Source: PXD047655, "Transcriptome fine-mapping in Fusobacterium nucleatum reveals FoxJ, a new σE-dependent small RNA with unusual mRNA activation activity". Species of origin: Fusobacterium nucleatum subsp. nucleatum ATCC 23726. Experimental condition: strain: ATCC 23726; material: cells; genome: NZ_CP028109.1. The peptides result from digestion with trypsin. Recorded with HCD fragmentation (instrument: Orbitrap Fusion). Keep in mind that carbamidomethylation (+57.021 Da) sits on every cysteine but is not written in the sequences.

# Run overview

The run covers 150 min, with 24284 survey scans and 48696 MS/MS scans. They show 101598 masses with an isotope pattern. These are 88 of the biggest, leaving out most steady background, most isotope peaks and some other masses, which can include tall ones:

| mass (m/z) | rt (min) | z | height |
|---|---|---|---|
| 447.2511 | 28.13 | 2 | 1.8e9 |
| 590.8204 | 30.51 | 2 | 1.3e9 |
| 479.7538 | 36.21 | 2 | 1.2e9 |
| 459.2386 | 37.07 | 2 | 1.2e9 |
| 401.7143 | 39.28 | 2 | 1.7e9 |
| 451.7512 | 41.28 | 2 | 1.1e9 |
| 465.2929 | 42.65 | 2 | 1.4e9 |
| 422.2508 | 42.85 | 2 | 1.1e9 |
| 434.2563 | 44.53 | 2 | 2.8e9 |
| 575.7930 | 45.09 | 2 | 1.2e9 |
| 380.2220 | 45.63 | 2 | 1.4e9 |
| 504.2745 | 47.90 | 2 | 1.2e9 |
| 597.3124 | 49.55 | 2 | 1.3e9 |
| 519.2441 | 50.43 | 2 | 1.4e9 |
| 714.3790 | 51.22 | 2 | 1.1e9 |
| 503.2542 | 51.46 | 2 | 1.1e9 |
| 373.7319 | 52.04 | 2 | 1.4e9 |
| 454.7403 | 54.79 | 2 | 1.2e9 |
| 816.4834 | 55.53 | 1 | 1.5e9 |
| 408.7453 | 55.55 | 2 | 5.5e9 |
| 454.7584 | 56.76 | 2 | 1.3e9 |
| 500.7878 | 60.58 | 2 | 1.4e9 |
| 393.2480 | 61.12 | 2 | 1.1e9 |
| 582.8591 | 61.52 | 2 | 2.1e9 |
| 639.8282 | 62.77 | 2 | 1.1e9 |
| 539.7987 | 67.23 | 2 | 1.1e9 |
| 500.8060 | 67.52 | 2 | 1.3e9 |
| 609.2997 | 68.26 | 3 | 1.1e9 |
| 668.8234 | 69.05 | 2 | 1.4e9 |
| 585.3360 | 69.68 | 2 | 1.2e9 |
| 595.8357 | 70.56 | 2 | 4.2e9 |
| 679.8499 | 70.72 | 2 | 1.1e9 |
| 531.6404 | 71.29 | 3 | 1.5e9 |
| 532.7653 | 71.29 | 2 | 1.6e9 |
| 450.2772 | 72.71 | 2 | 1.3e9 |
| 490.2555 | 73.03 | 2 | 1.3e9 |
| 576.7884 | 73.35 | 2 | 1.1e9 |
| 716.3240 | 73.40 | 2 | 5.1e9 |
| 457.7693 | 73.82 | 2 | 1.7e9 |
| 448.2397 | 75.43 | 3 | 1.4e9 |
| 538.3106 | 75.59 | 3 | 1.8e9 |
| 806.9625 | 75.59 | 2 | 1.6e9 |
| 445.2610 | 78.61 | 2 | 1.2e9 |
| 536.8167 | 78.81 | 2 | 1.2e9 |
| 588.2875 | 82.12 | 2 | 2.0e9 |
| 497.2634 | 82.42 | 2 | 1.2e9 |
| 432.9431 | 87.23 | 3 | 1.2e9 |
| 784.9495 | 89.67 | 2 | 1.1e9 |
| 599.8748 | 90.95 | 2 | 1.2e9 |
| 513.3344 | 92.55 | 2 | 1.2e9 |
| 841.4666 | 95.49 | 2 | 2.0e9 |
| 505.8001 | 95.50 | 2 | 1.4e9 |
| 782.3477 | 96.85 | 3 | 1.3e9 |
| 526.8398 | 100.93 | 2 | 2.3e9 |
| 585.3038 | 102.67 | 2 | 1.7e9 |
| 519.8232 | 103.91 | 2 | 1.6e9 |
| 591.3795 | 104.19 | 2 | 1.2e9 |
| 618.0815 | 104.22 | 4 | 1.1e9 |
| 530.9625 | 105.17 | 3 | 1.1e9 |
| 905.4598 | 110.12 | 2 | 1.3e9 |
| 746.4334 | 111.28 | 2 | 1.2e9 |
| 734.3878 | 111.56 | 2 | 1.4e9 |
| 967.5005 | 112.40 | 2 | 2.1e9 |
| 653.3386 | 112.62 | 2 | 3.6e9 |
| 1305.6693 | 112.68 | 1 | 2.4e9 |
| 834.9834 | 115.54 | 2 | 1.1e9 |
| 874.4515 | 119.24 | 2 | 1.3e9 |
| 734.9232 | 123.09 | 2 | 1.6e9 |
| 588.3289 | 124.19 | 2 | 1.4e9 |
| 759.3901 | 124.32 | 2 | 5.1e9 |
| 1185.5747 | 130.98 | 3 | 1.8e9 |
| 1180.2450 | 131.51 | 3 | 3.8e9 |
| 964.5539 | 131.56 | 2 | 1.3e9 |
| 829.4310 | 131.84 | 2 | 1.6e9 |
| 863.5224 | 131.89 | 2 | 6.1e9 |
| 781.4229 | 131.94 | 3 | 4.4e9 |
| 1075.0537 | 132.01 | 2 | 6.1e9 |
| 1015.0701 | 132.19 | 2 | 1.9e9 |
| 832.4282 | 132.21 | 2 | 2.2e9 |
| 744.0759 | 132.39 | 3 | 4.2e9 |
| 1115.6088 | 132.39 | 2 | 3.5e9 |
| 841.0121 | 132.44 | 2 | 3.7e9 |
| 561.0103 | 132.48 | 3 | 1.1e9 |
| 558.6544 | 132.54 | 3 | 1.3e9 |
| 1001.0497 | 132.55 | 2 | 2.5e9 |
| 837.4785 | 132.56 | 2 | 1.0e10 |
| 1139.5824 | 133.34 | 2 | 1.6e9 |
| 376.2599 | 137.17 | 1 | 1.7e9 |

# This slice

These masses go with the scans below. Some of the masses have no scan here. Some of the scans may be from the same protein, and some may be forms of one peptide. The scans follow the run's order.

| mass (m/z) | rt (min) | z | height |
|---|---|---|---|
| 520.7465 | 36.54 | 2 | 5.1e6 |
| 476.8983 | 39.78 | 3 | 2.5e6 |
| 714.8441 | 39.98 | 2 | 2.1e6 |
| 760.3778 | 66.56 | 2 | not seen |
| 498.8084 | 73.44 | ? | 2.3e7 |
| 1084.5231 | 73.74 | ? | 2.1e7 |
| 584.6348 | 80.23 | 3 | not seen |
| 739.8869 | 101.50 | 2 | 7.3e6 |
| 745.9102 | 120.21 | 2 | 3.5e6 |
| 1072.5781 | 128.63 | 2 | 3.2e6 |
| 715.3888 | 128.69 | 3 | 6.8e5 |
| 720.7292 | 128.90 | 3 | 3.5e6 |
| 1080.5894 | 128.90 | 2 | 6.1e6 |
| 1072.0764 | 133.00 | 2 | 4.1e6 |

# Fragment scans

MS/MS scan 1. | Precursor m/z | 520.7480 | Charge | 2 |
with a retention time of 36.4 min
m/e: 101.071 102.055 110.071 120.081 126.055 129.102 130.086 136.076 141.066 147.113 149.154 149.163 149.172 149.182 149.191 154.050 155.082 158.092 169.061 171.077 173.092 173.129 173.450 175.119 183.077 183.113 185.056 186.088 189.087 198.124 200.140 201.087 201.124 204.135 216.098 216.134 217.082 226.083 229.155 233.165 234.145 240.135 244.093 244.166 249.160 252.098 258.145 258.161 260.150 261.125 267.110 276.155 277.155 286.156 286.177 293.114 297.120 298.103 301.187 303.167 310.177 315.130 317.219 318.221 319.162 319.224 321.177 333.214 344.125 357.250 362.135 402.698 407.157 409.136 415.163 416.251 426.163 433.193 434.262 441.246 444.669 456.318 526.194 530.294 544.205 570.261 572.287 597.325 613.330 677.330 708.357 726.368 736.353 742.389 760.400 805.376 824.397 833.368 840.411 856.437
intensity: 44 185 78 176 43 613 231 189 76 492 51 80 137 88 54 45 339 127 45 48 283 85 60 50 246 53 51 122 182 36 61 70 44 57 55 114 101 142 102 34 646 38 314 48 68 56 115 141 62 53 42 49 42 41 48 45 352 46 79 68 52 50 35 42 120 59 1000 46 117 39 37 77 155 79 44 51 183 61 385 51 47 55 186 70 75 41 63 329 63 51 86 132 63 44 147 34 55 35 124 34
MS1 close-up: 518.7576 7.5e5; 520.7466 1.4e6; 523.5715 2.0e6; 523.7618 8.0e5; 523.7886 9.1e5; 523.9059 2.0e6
Peptide candidates:
#1 EANEYISSK	firm
Peak identities:
ion	m/z
y3+	321.177
y2+	234.145
y1-H2O+	129.102
y1+	147.113
y4+	434.262
b3-H2O+	297.120
y5+	597.325
int NE	244.093
a2+	173.092
b2-H2O+	183.077
y1-NH3+	130.086
imm(Y)	136.076
a1+	102.055
b4-H2O+	426.163
int NEY	407.157
int NE-H2O	226.083
y6+	726.368
int AN-CO	158.092
y7+	840.411
int AN	186.088
y2-H2O+	216.134
y6-H2O+	708.357
int IS-CO	173.129
b2+	201.087
y3-H2O+	303.167
int YI-CO	249.160
int NE-CO	216.098
int IS-H2O	183.113
y4-H2O+	416.251
b3+	315.130
b3-NH3+	298.103
int EY	293.114
int IS	201.124
int YI	277.155
Another precursor seems to contribute: SEFM[Oxidation]TQGPK/2 at m/z 520.74, with b2+ 217.082, y2+ 244.166, y3+ 301.187, y5+ 530.294, y6+ 677.330, y7+ 824.397

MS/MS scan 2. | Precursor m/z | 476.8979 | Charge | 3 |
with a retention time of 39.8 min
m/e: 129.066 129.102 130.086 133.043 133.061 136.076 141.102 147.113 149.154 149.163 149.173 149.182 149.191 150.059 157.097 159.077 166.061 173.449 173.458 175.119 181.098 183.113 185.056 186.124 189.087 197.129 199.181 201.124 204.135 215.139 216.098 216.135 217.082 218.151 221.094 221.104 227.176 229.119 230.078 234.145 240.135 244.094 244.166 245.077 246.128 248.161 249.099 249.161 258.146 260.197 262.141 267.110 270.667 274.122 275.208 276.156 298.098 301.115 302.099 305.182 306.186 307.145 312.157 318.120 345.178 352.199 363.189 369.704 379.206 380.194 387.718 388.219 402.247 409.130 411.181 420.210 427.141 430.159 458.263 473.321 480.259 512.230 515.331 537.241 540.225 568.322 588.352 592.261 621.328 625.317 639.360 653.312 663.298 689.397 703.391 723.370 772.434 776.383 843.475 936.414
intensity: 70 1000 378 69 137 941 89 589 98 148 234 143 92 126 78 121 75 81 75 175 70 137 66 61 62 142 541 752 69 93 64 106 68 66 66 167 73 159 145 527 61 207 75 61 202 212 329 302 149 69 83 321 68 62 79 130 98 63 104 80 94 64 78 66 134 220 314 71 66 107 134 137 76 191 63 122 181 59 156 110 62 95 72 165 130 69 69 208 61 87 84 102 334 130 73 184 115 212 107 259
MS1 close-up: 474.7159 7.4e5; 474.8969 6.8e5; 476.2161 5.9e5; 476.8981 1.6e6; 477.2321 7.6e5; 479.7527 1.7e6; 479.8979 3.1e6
Peptide candidates:
#1 LIEHCIADNESK	firm
Peak identities:
ion	m/z
y1-H2O+	129.102
y1+	147.113
a2+	199.181
y2+	234.145
y1-NH3+	130.086
y6+	663.298
y3+	363.189
y8+	936.414
y7+	776.383
y5+	592.261
int EHC-H2O	409.130
int EHC	427.141
y9++	537.241
y3-H2O+	345.178
int IEHC	540.225
int IEH	380.194
y2-H2O+	216.135
b5+	653.312
a5+	625.317
b2+	227.176
imm(C(cam))	133.043
int HCI	411.181
int ADN	301.115
int ADNE	430.159

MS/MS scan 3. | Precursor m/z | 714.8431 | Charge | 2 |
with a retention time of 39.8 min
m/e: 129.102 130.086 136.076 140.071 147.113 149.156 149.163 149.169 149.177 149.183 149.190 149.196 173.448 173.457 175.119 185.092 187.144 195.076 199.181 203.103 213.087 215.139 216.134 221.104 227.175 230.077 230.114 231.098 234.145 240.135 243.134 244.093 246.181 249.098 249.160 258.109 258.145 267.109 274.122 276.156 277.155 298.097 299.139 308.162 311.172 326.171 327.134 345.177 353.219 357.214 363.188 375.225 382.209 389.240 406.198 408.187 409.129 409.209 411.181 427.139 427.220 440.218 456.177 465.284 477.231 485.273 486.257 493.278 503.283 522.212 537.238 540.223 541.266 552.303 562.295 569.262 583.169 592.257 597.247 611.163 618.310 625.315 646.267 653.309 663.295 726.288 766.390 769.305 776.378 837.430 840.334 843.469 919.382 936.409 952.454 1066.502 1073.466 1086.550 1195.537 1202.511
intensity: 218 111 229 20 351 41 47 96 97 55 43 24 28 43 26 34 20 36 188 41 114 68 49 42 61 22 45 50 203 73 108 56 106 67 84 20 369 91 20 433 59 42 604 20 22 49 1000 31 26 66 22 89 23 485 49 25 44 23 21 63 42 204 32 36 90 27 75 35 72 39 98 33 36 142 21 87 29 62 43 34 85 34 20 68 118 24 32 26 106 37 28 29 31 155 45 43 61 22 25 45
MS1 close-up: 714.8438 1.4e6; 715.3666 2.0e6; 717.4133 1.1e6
The same neutral mass as scan 2, at another charge and at about the same time. Shared peaks include that scan's y1+, y2+, y3+, y5+, y6+, y7+, y8+ and y9++.
Peptide candidates:
#1 LIEHCIADNESK	firm
Peak identities:
ion	m/z
y1+	147.113
y1-H2O+	129.102
y2+	234.145
a2+	199.181
y8+	936.409
y6+	663.295
y1-NH3+	130.086
y7+	776.378
y9++	537.238
y4+	477.231
b5+	653.309
int EHC	427.139
y5+	592.257
b2+	227.175
y9+	1073.466
y2-H2O+	216.134
b8+	952.454
y10+	1202.511
int EHC-H2O	409.129
b9+	1066.502
b7+	837.430
a4+	465.284
b4+	493.278
a5+	625.315
int IEHC	540.223
b6+	766.390
y8-NH3+	919.382
y3-H2O+	345.177
b10+	1195.537
y3+	363.188
int HCI	411.181
y6-NH3+	646.267

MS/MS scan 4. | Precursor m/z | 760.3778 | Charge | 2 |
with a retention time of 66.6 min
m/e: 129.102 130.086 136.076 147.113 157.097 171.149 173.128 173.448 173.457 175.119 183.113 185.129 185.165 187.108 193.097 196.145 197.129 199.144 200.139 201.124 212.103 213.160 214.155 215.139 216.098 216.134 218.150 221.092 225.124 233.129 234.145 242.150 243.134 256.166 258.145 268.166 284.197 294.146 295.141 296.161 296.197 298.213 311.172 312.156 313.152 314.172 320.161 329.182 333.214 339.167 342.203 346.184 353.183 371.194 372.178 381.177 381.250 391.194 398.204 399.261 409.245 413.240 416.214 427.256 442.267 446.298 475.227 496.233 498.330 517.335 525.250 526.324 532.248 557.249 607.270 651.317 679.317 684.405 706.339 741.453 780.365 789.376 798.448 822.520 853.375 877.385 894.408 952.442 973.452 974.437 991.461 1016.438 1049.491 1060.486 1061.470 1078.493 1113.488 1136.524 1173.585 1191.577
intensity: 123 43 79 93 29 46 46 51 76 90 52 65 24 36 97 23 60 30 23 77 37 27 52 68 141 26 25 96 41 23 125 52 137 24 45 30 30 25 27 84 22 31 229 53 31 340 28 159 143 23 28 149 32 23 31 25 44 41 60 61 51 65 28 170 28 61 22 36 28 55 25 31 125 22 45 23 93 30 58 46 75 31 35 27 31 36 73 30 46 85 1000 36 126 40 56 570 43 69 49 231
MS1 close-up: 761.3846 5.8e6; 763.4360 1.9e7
Peptide candidates:
#1 LSQLSPNTFGEGNR	firm
Peak identities:
ion	m/z
y9+	991.461
y10+	1078.493
y11+	1191.577
b3-H2O+	311.172
b3+	329.182
y3+	346.184
int SQ	216.098
y5+	532.248
y6+	679.317
y1+	175.119
y9-NH3+	974.437
b2+	201.124
y7+	780.365
y8+	894.408
y10-NH3+	1061.470
b3-NH3+	312.156
b2-H2O+	183.113
int QL-CO	214.155
int QL	242.150
y9-H2O+	973.452
a2+	173.128
y10-H2O+	1060.486
int PN	212.103
y9++	496.233
y8-NH3+	877.385
int PNT	313.152
int SQLS	416.214
b4+	442.267
int PNT-H2O	295.141
y12-H2O++	651.317
y4+	475.227

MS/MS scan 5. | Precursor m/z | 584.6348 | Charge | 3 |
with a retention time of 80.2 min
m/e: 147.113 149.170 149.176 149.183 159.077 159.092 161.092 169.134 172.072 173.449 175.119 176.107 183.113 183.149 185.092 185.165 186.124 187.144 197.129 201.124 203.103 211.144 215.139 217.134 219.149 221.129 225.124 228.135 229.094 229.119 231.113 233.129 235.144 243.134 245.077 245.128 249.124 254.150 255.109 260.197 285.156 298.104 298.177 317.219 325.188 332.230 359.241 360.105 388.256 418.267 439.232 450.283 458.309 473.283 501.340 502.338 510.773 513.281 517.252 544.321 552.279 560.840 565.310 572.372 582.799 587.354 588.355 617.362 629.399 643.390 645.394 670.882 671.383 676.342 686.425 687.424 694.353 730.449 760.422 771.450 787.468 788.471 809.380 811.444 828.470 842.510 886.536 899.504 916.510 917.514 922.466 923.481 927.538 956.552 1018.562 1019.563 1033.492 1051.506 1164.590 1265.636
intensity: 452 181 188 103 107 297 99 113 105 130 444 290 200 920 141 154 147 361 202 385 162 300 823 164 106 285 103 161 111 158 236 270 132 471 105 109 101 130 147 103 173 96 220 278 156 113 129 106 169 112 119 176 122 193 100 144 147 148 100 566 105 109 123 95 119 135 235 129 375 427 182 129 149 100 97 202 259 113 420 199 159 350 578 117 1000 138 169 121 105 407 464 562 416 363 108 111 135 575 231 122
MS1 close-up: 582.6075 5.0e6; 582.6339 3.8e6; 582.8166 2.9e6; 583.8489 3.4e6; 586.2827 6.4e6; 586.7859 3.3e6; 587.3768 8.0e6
Peptide candidates:
#1 NGTLTTIEIDEDRFK	firm
Peak identities:
ion	m/z
y6+	809.380
y8+	1051.506
y7+	922.466
y1+	147.113
y5+	694.353
y9+	1164.590
y3+	450.283
y3-NH3++	217.134
b3-H2O+	255.109
y8-H2O+	1033.492
y4+	565.310
y10+	1265.636
y9++	582.799
b2+	172.072
y8-H2O++	517.252
y5-H2O+	676.342

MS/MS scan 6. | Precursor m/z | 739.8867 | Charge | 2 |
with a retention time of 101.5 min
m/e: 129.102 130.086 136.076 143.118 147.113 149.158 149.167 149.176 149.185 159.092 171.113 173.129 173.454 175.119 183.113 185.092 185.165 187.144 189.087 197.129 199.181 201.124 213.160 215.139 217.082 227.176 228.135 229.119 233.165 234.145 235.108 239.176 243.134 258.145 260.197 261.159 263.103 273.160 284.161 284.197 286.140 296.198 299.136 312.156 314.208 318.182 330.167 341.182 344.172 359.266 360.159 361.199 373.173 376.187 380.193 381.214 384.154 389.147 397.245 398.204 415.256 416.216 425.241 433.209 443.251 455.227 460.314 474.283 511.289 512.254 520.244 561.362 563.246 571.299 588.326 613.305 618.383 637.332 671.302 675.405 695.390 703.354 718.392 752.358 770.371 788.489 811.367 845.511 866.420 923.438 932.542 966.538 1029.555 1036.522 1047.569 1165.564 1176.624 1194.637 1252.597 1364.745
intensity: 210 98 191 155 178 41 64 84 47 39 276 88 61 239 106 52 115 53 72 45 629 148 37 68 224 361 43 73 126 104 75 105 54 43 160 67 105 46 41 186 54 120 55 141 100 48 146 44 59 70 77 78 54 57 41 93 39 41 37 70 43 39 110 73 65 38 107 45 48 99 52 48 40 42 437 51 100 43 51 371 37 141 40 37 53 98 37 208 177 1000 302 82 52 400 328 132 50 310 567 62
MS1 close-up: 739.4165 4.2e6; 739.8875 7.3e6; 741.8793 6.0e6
Peptide candidates:
#1 LLSEIGYDNLWR	firm
Peak identities:
ion	m/z
y7+	923.438
a2+	199.181
y10+	1252.597
y4+	588.326
y8+	1036.522
b2+	227.176
y1+	175.119
imm(Y)	136.076
y6+	866.420
int LSE	330.167
y5+	703.354
int LSE-H2O	312.156
y9+	1165.564
b3-H2O+	296.198
b4-H2O+	425.241
b3+	314.208
y2+	361.199
b4+	443.251
y2-NH3+	344.172
y3+	474.283
a4+	415.256
y4-NH3+	571.299
imm(W)	159.092
Another precursor seems to contribute: IGIFDSGLGGTTVLK/2 at m/z 739.42, with y1+ 147.113, b2+ 171.113, y2+ 260.197, b3+ 284.197, y3+ 359.266, y4+ 460.314, y5+ 561.362, y6+ 618.383, y7+ 675.405, y8+ 788.489, y9+ 845.511, y10+ 932.542, y11+ 1047.569, y12+ 1194.637, y14+ 1364.745

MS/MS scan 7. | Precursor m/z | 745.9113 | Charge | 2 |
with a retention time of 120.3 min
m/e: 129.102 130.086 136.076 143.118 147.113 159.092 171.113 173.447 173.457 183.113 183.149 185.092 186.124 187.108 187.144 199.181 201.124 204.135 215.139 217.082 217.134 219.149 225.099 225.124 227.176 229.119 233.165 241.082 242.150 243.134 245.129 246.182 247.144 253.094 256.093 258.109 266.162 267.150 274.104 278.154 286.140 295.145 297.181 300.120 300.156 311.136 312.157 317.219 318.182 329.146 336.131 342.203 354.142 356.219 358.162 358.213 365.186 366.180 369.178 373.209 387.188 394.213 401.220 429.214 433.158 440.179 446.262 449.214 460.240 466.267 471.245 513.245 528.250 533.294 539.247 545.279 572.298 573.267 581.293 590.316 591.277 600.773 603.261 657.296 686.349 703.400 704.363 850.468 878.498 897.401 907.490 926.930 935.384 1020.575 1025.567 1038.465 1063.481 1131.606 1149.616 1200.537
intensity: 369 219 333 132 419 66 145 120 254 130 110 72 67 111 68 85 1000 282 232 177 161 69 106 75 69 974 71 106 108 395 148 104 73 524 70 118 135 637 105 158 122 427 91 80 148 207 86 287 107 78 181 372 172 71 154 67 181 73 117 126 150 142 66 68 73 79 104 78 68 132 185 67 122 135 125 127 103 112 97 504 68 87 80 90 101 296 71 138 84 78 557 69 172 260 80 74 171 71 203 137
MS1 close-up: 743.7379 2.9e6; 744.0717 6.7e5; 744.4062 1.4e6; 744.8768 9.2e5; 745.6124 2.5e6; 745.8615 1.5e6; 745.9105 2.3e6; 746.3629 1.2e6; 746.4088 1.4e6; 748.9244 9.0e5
Peptide candidates:
#1 DLIELGFIGSEIGK	firm
Peak identities:
ion	m/z
a2+	201.124
b2+	229.119
y9+	907.490
y6+	590.316
y1+	147.113
b3+	342.203
y1-H2O+	129.102
y7+	703.400
y3+	317.219
y2+	204.135
y10+	1020.575
y1-NH3+	130.086
y11+	1149.616
b4+	471.245
int IGSE	387.188
int ELG	300.156
y8+	850.468
y5+	533.294
y2-NH3+	187.108
int LGF	318.182
int GSE	274.104
y4+	446.262
int LIE	356.219
y11-H2O+	1131.606
int GSE-H2O	256.093
y2-H2O+	186.124
Another precursor seems to contribute: FFVADTTDVIQEALDIHKYDEYSMK/4 at m/z 745.36, with y2+ 278.154, b2+ 295.145, y3+ 365.186, b3+ 394.213, y4+ 528.250, y5+ 657.296, b8+ 897.401, y7+ 935.384, y8+ 1063.481, y9+ 1200.537

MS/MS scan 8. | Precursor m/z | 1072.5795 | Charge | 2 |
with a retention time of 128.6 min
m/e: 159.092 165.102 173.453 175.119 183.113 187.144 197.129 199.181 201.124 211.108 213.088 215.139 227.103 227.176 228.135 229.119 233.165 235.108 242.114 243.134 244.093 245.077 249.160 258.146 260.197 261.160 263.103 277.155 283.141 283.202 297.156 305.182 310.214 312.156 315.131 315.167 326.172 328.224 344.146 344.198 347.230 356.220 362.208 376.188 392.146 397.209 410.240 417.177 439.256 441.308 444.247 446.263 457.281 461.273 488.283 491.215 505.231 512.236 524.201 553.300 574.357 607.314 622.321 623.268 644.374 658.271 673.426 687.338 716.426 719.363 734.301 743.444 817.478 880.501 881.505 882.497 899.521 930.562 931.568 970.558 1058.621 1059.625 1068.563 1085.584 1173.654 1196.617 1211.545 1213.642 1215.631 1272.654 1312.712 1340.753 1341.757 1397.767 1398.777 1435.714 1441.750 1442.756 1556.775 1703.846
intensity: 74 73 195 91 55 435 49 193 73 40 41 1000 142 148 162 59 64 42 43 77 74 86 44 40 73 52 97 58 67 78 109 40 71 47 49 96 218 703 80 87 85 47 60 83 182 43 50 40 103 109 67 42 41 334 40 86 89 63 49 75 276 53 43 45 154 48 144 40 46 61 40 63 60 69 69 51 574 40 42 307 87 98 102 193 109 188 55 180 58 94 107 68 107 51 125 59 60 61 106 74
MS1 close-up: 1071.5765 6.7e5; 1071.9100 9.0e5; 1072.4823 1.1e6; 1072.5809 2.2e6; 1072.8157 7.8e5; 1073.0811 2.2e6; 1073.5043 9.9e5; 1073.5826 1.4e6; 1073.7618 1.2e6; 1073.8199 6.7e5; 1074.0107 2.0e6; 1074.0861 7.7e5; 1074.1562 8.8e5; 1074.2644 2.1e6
Peptide candidates:
#1 TLIIFDEVQDAPEVINSLK	firm
Peak identities:
ion	m/z
b2+	215.139
b3+	328.224
y8+	899.521
a2+	187.144
y4+	461.273
y9+	970.558
y5+	574.357
int PEV	326.172
y10+	1085.584
int LI-CO	199.181
y11-NH3+	1196.617
int FDE	392.146
y11+	1213.642
int VQ	228.135
int LI	227.176
y6+	673.426
int PE	227.103
b4+	441.308
int INS-H2O	297.156
y12+	1312.712
y14+	1556.775
int PEVI	439.256
y10-NH3+	1068.563
int FD	263.103
int INS	315.167
int IFDE	505.231
int FDEV	491.215
int DE	245.077
y3+	347.230
int IFD	376.188
int DEV	344.146
int PEVIN	553.300
y15+	1703.846
int QD	244.093
y2+	260.197
int SL	201.124
b3-H2O+	310.214
y8-H2O+	881.505
y4-NH3+	444.247
int IF-CO	233.165
y13+ iso1	1442.756
y13+	1441.750
int EV	229.119
int SL-H2O	183.113
int IF	261.160
y8-NH3+	882.497
b2-H2O+	197.129
int QDA	315.131
int APEV	397.209
int FD-CO	235.108
int EV-H2O	211.108

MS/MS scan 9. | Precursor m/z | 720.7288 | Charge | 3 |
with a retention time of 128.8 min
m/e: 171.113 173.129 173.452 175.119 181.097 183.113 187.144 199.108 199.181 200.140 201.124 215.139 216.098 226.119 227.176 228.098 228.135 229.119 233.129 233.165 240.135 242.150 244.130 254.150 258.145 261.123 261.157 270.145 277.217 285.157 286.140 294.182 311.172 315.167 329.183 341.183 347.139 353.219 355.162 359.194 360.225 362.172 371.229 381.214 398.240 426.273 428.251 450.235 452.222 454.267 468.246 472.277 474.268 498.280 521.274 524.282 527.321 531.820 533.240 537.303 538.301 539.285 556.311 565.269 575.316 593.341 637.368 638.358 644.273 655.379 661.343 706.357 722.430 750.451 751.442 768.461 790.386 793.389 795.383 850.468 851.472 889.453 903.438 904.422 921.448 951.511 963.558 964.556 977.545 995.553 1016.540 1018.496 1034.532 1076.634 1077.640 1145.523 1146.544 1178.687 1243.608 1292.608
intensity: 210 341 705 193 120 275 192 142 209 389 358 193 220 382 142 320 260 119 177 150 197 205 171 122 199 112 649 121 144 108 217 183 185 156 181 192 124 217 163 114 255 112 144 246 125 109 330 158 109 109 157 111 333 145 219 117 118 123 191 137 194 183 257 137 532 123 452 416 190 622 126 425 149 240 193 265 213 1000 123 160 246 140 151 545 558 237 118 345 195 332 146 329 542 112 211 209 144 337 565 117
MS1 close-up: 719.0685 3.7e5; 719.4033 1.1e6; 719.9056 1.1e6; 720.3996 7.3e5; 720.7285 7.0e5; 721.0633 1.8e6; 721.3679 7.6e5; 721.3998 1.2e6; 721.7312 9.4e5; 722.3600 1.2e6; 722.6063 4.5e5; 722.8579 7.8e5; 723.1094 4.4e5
Peptide candidates:
#1 QVGLSAVISGTLLQSMTNVNK	firm
Peak identities:
ion	m/z
y7+	793.389
y2+	261.157
b7+	655.379
y8+	921.448
y8-NH3+	904.422
y9+	1034.532
y5+	575.316
b7-H2O+	637.368
y6+	706.357
b7-NH3+	638.358
a2+	200.140
int LS	201.124
int LS-CO	173.129
y4+	474.268
b11-H2O+	995.553
int LS-H2O	183.113
b8+	768.461
b2+	228.135
b6+	556.311
y3+	360.225
b4-NH3+	381.214
b8-H2O+	750.451
int QS	216.098
int GL	171.113
int LL-CO	199.181
int LQ	242.150
int GLS	258.145
int GLS-H2O	240.135
b6-H2O+	538.301
b8-NH3+	751.442
int TL	215.139
int TL-CO	187.144
int LQS-H2O	311.172
b6-NH3+	539.285
int LQS	329.183
y2-NH3+	244.130
b5-NH3+	468.246
int TNV	315.167
y8-H2O+	903.438
int LSAV	371.229
int LL	227.176
b4+	398.240
int QSM	347.139
int ISGT	359.194
y8-H2O++	452.222
b3+	285.157

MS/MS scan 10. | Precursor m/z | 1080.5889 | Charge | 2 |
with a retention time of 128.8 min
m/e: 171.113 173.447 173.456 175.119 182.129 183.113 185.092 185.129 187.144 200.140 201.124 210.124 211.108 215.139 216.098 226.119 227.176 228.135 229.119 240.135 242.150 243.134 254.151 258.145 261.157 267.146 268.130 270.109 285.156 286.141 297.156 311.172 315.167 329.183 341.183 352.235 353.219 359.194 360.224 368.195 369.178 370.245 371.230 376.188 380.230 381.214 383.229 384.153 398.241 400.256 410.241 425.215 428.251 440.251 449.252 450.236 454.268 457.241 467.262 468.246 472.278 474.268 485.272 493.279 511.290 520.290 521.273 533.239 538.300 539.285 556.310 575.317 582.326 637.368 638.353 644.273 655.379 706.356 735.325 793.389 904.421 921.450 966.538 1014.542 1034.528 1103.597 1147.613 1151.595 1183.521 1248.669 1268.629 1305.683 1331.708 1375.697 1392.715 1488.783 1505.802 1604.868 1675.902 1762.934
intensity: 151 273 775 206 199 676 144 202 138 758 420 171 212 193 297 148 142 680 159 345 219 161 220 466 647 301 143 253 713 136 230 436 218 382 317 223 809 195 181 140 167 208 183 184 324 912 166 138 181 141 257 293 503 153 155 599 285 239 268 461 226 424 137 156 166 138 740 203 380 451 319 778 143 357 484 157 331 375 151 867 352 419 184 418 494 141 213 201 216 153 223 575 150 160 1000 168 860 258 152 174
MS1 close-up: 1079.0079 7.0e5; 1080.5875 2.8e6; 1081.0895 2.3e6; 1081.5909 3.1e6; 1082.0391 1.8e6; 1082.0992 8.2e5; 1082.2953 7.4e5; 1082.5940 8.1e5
The same neutral mass as scan 9, in a different charge state and at about the same time. Recurring here: scan 9's y2+, y3+, y4+, y5+, y6+, y7+, y8+ and y9+.
Peptide candidates:
#1 QVGLSAVISGTLLQSMTNVNK	firm
Peak identities:
ion	m/z
y13+	1392.715
b4-NH3+	381.214
y7+	793.389
y14+	1505.802
y5+	575.317
a2+	200.140
b3+	285.156
b2+	228.135
int LS-H2O	183.113
y2+	261.157
y12+	1305.683
y9+	1034.528
b7-NH3+	638.353
int GLS	258.145
b5-NH3+	468.246
b6-NH3+	539.285
int LQS-H2O	311.172
y4+	474.268
int LS	201.124
y8+	921.450
int LQS	329.183
b6-H2O+	538.300
y6+	706.356
b7-H2O+	637.368
y8-NH3+	904.421
int GLS-H2O	240.135
b7+	655.379
b4-H2O+	380.230
b6+	556.310
b3-H2O+	267.146
int QS	216.098
b5-H2O+	467.262
y15+	1604.868
y4-NH3+	457.241
int TNV-H2O	297.156
int LQ	242.150
int TNV	315.167
y10+	1147.613
b2-NH3+	211.108
a4+	370.245
int ISGT	359.194
int TL	215.139
int LSAV	371.230
y3+	360.224
b4+	398.241
y17+	1762.934
b2-H2O+	210.124
y14-NH3+	1488.783
y13-NH3+	1375.697
y11+	1248.669
y16+	1675.902
int GL	171.113
b3-NH3+	268.130
int LL	227.176
int TL-CO	187.144
b5+	485.272

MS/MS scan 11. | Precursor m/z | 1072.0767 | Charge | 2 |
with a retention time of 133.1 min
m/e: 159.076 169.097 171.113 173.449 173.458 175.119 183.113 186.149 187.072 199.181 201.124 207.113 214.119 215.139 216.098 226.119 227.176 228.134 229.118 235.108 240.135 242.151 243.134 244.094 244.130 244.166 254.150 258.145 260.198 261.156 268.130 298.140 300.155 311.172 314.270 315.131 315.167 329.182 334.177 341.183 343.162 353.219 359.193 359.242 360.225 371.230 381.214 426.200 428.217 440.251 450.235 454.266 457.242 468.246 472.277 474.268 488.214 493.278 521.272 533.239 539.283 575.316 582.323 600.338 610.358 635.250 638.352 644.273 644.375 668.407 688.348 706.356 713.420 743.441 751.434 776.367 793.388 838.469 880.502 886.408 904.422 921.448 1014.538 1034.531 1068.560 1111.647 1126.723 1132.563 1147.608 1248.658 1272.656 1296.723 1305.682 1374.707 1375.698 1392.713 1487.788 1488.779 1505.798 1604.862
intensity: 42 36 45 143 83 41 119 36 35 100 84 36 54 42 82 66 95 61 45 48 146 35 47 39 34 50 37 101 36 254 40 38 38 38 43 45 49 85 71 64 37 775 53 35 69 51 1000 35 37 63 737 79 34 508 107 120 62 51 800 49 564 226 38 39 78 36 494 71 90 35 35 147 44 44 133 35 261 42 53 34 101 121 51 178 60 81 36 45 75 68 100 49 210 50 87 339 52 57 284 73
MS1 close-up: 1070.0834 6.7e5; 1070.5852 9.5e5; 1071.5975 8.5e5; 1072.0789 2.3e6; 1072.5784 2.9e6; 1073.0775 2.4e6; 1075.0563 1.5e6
Against scan 10, the neutral mass is about 17.02 Da lighter. Recurring here: that scan's y8+, y9+, y10+, y11+, y12+, y13+, y14+ and y15+. Shifted by that mass: scan 10's b3+ to 268.130, b4+ to 381.214, b5+ to 468.246, b6+ to 539.283, b7+ to 638.352.
Peptide candidates:
#1 [Gln->pyro-Glu]-QVGLSAVISGTLLQSMTNVNK	firm
Peak identities:
ion	m/z
b4+	381.214
b6-H2O+	521.272
a4+	353.219
b5-H2O+	450.235
b6+	539.283
b5+	468.246
b7+	638.352
y13+	1392.713
y14+	1505.798
y7+	793.388
y2+	261.156
y5+	575.316
y12+	1305.682
y9+	1034.531
y6+	706.356
a3+	240.135
b8+	751.434
y8+	921.448
y4+	474.268
a2+	183.113
int GLS	258.145
y8-NH3+	904.422
int LL-CO	199.181
int LL	227.176
y13-NH3+	1375.698
int LQS	329.182
int LS	201.124
int QS	216.098
a7+	610.358
y10+	1147.608
y15+	1604.862
y3+	360.225
y11+	1248.658
a5+	440.251
y14-NH3+	1488.779
int NV	214.119
int ISGT	359.193
y14-H2O+	1487.788
int LSAV	371.230
y13-H2O+	1374.707
int TNV	315.167
int GL	171.113
int TL	215.139
b9+	838.469
int SA	159.076
b3+	268.130
int LQS-H2O	311.172
y6-H2O+	688.348
y7-NH3+	776.367
int LQ	242.151
y4-NH3+	457.242
y2-NH3+	244.130

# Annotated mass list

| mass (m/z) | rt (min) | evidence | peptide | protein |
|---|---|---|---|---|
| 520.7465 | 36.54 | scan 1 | EANEYISSK | trmR |
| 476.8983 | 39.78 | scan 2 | LIEHCIADNESK | HDIG domain protein (D5RB09) |
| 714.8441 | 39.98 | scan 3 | LIEHCIADNESK | HDIG domain protein (D5RB09) |
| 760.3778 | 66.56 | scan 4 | LSQLSPNTFGEGNR | ATPase (D5RCJ9) |
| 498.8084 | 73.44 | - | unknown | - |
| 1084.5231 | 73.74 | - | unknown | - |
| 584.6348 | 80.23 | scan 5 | NGTLTTIEIDEDRFK | trmR |
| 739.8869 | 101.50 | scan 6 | LLSEIGYDNLWR | HDIG domain protein (D5RB09) |
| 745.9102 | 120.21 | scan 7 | DLIELGFIGSEIGK | HDIG domain protein (D5RB09) |
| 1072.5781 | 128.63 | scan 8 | TLIIFDEVQDAPEVINSLK | ATPase (D5RCJ9) |
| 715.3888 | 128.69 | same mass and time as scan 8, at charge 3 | TLIIFDEVQDAPEVINSLK | ATPase (D5RCJ9) |
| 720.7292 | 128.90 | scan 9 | QVGLSAVISGTLLQSMTNVNK | mglC |
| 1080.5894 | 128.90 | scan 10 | QVGLSAVISGTLLQSMTNVNK | mglC |
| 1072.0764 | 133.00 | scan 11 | [Gln->pyro-Glu]-QVGLSAVISGTLLQSMTNVNK | mglC |

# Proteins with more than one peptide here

- Scans 1 and 5: 2 peptides of tRNA 5-hydroxyuridine methyltransferase (trmR, D5RA80). These scans cover residues 7-15 and 85-99 of its 215 residues.
- Scans 2, 3, 6 and 7: 3 peptides of HDIG domain protein (HMPREF0397_0394, D5RB09). These scans cover residues 348-371 and 407-420 of its 451 residues.
- Scans 4 and 8: 2 peptides of ATPase (HMPREF0397_0934, D5RCJ9). These scans cover residues 109-127 and 339-352 of its 470 residues.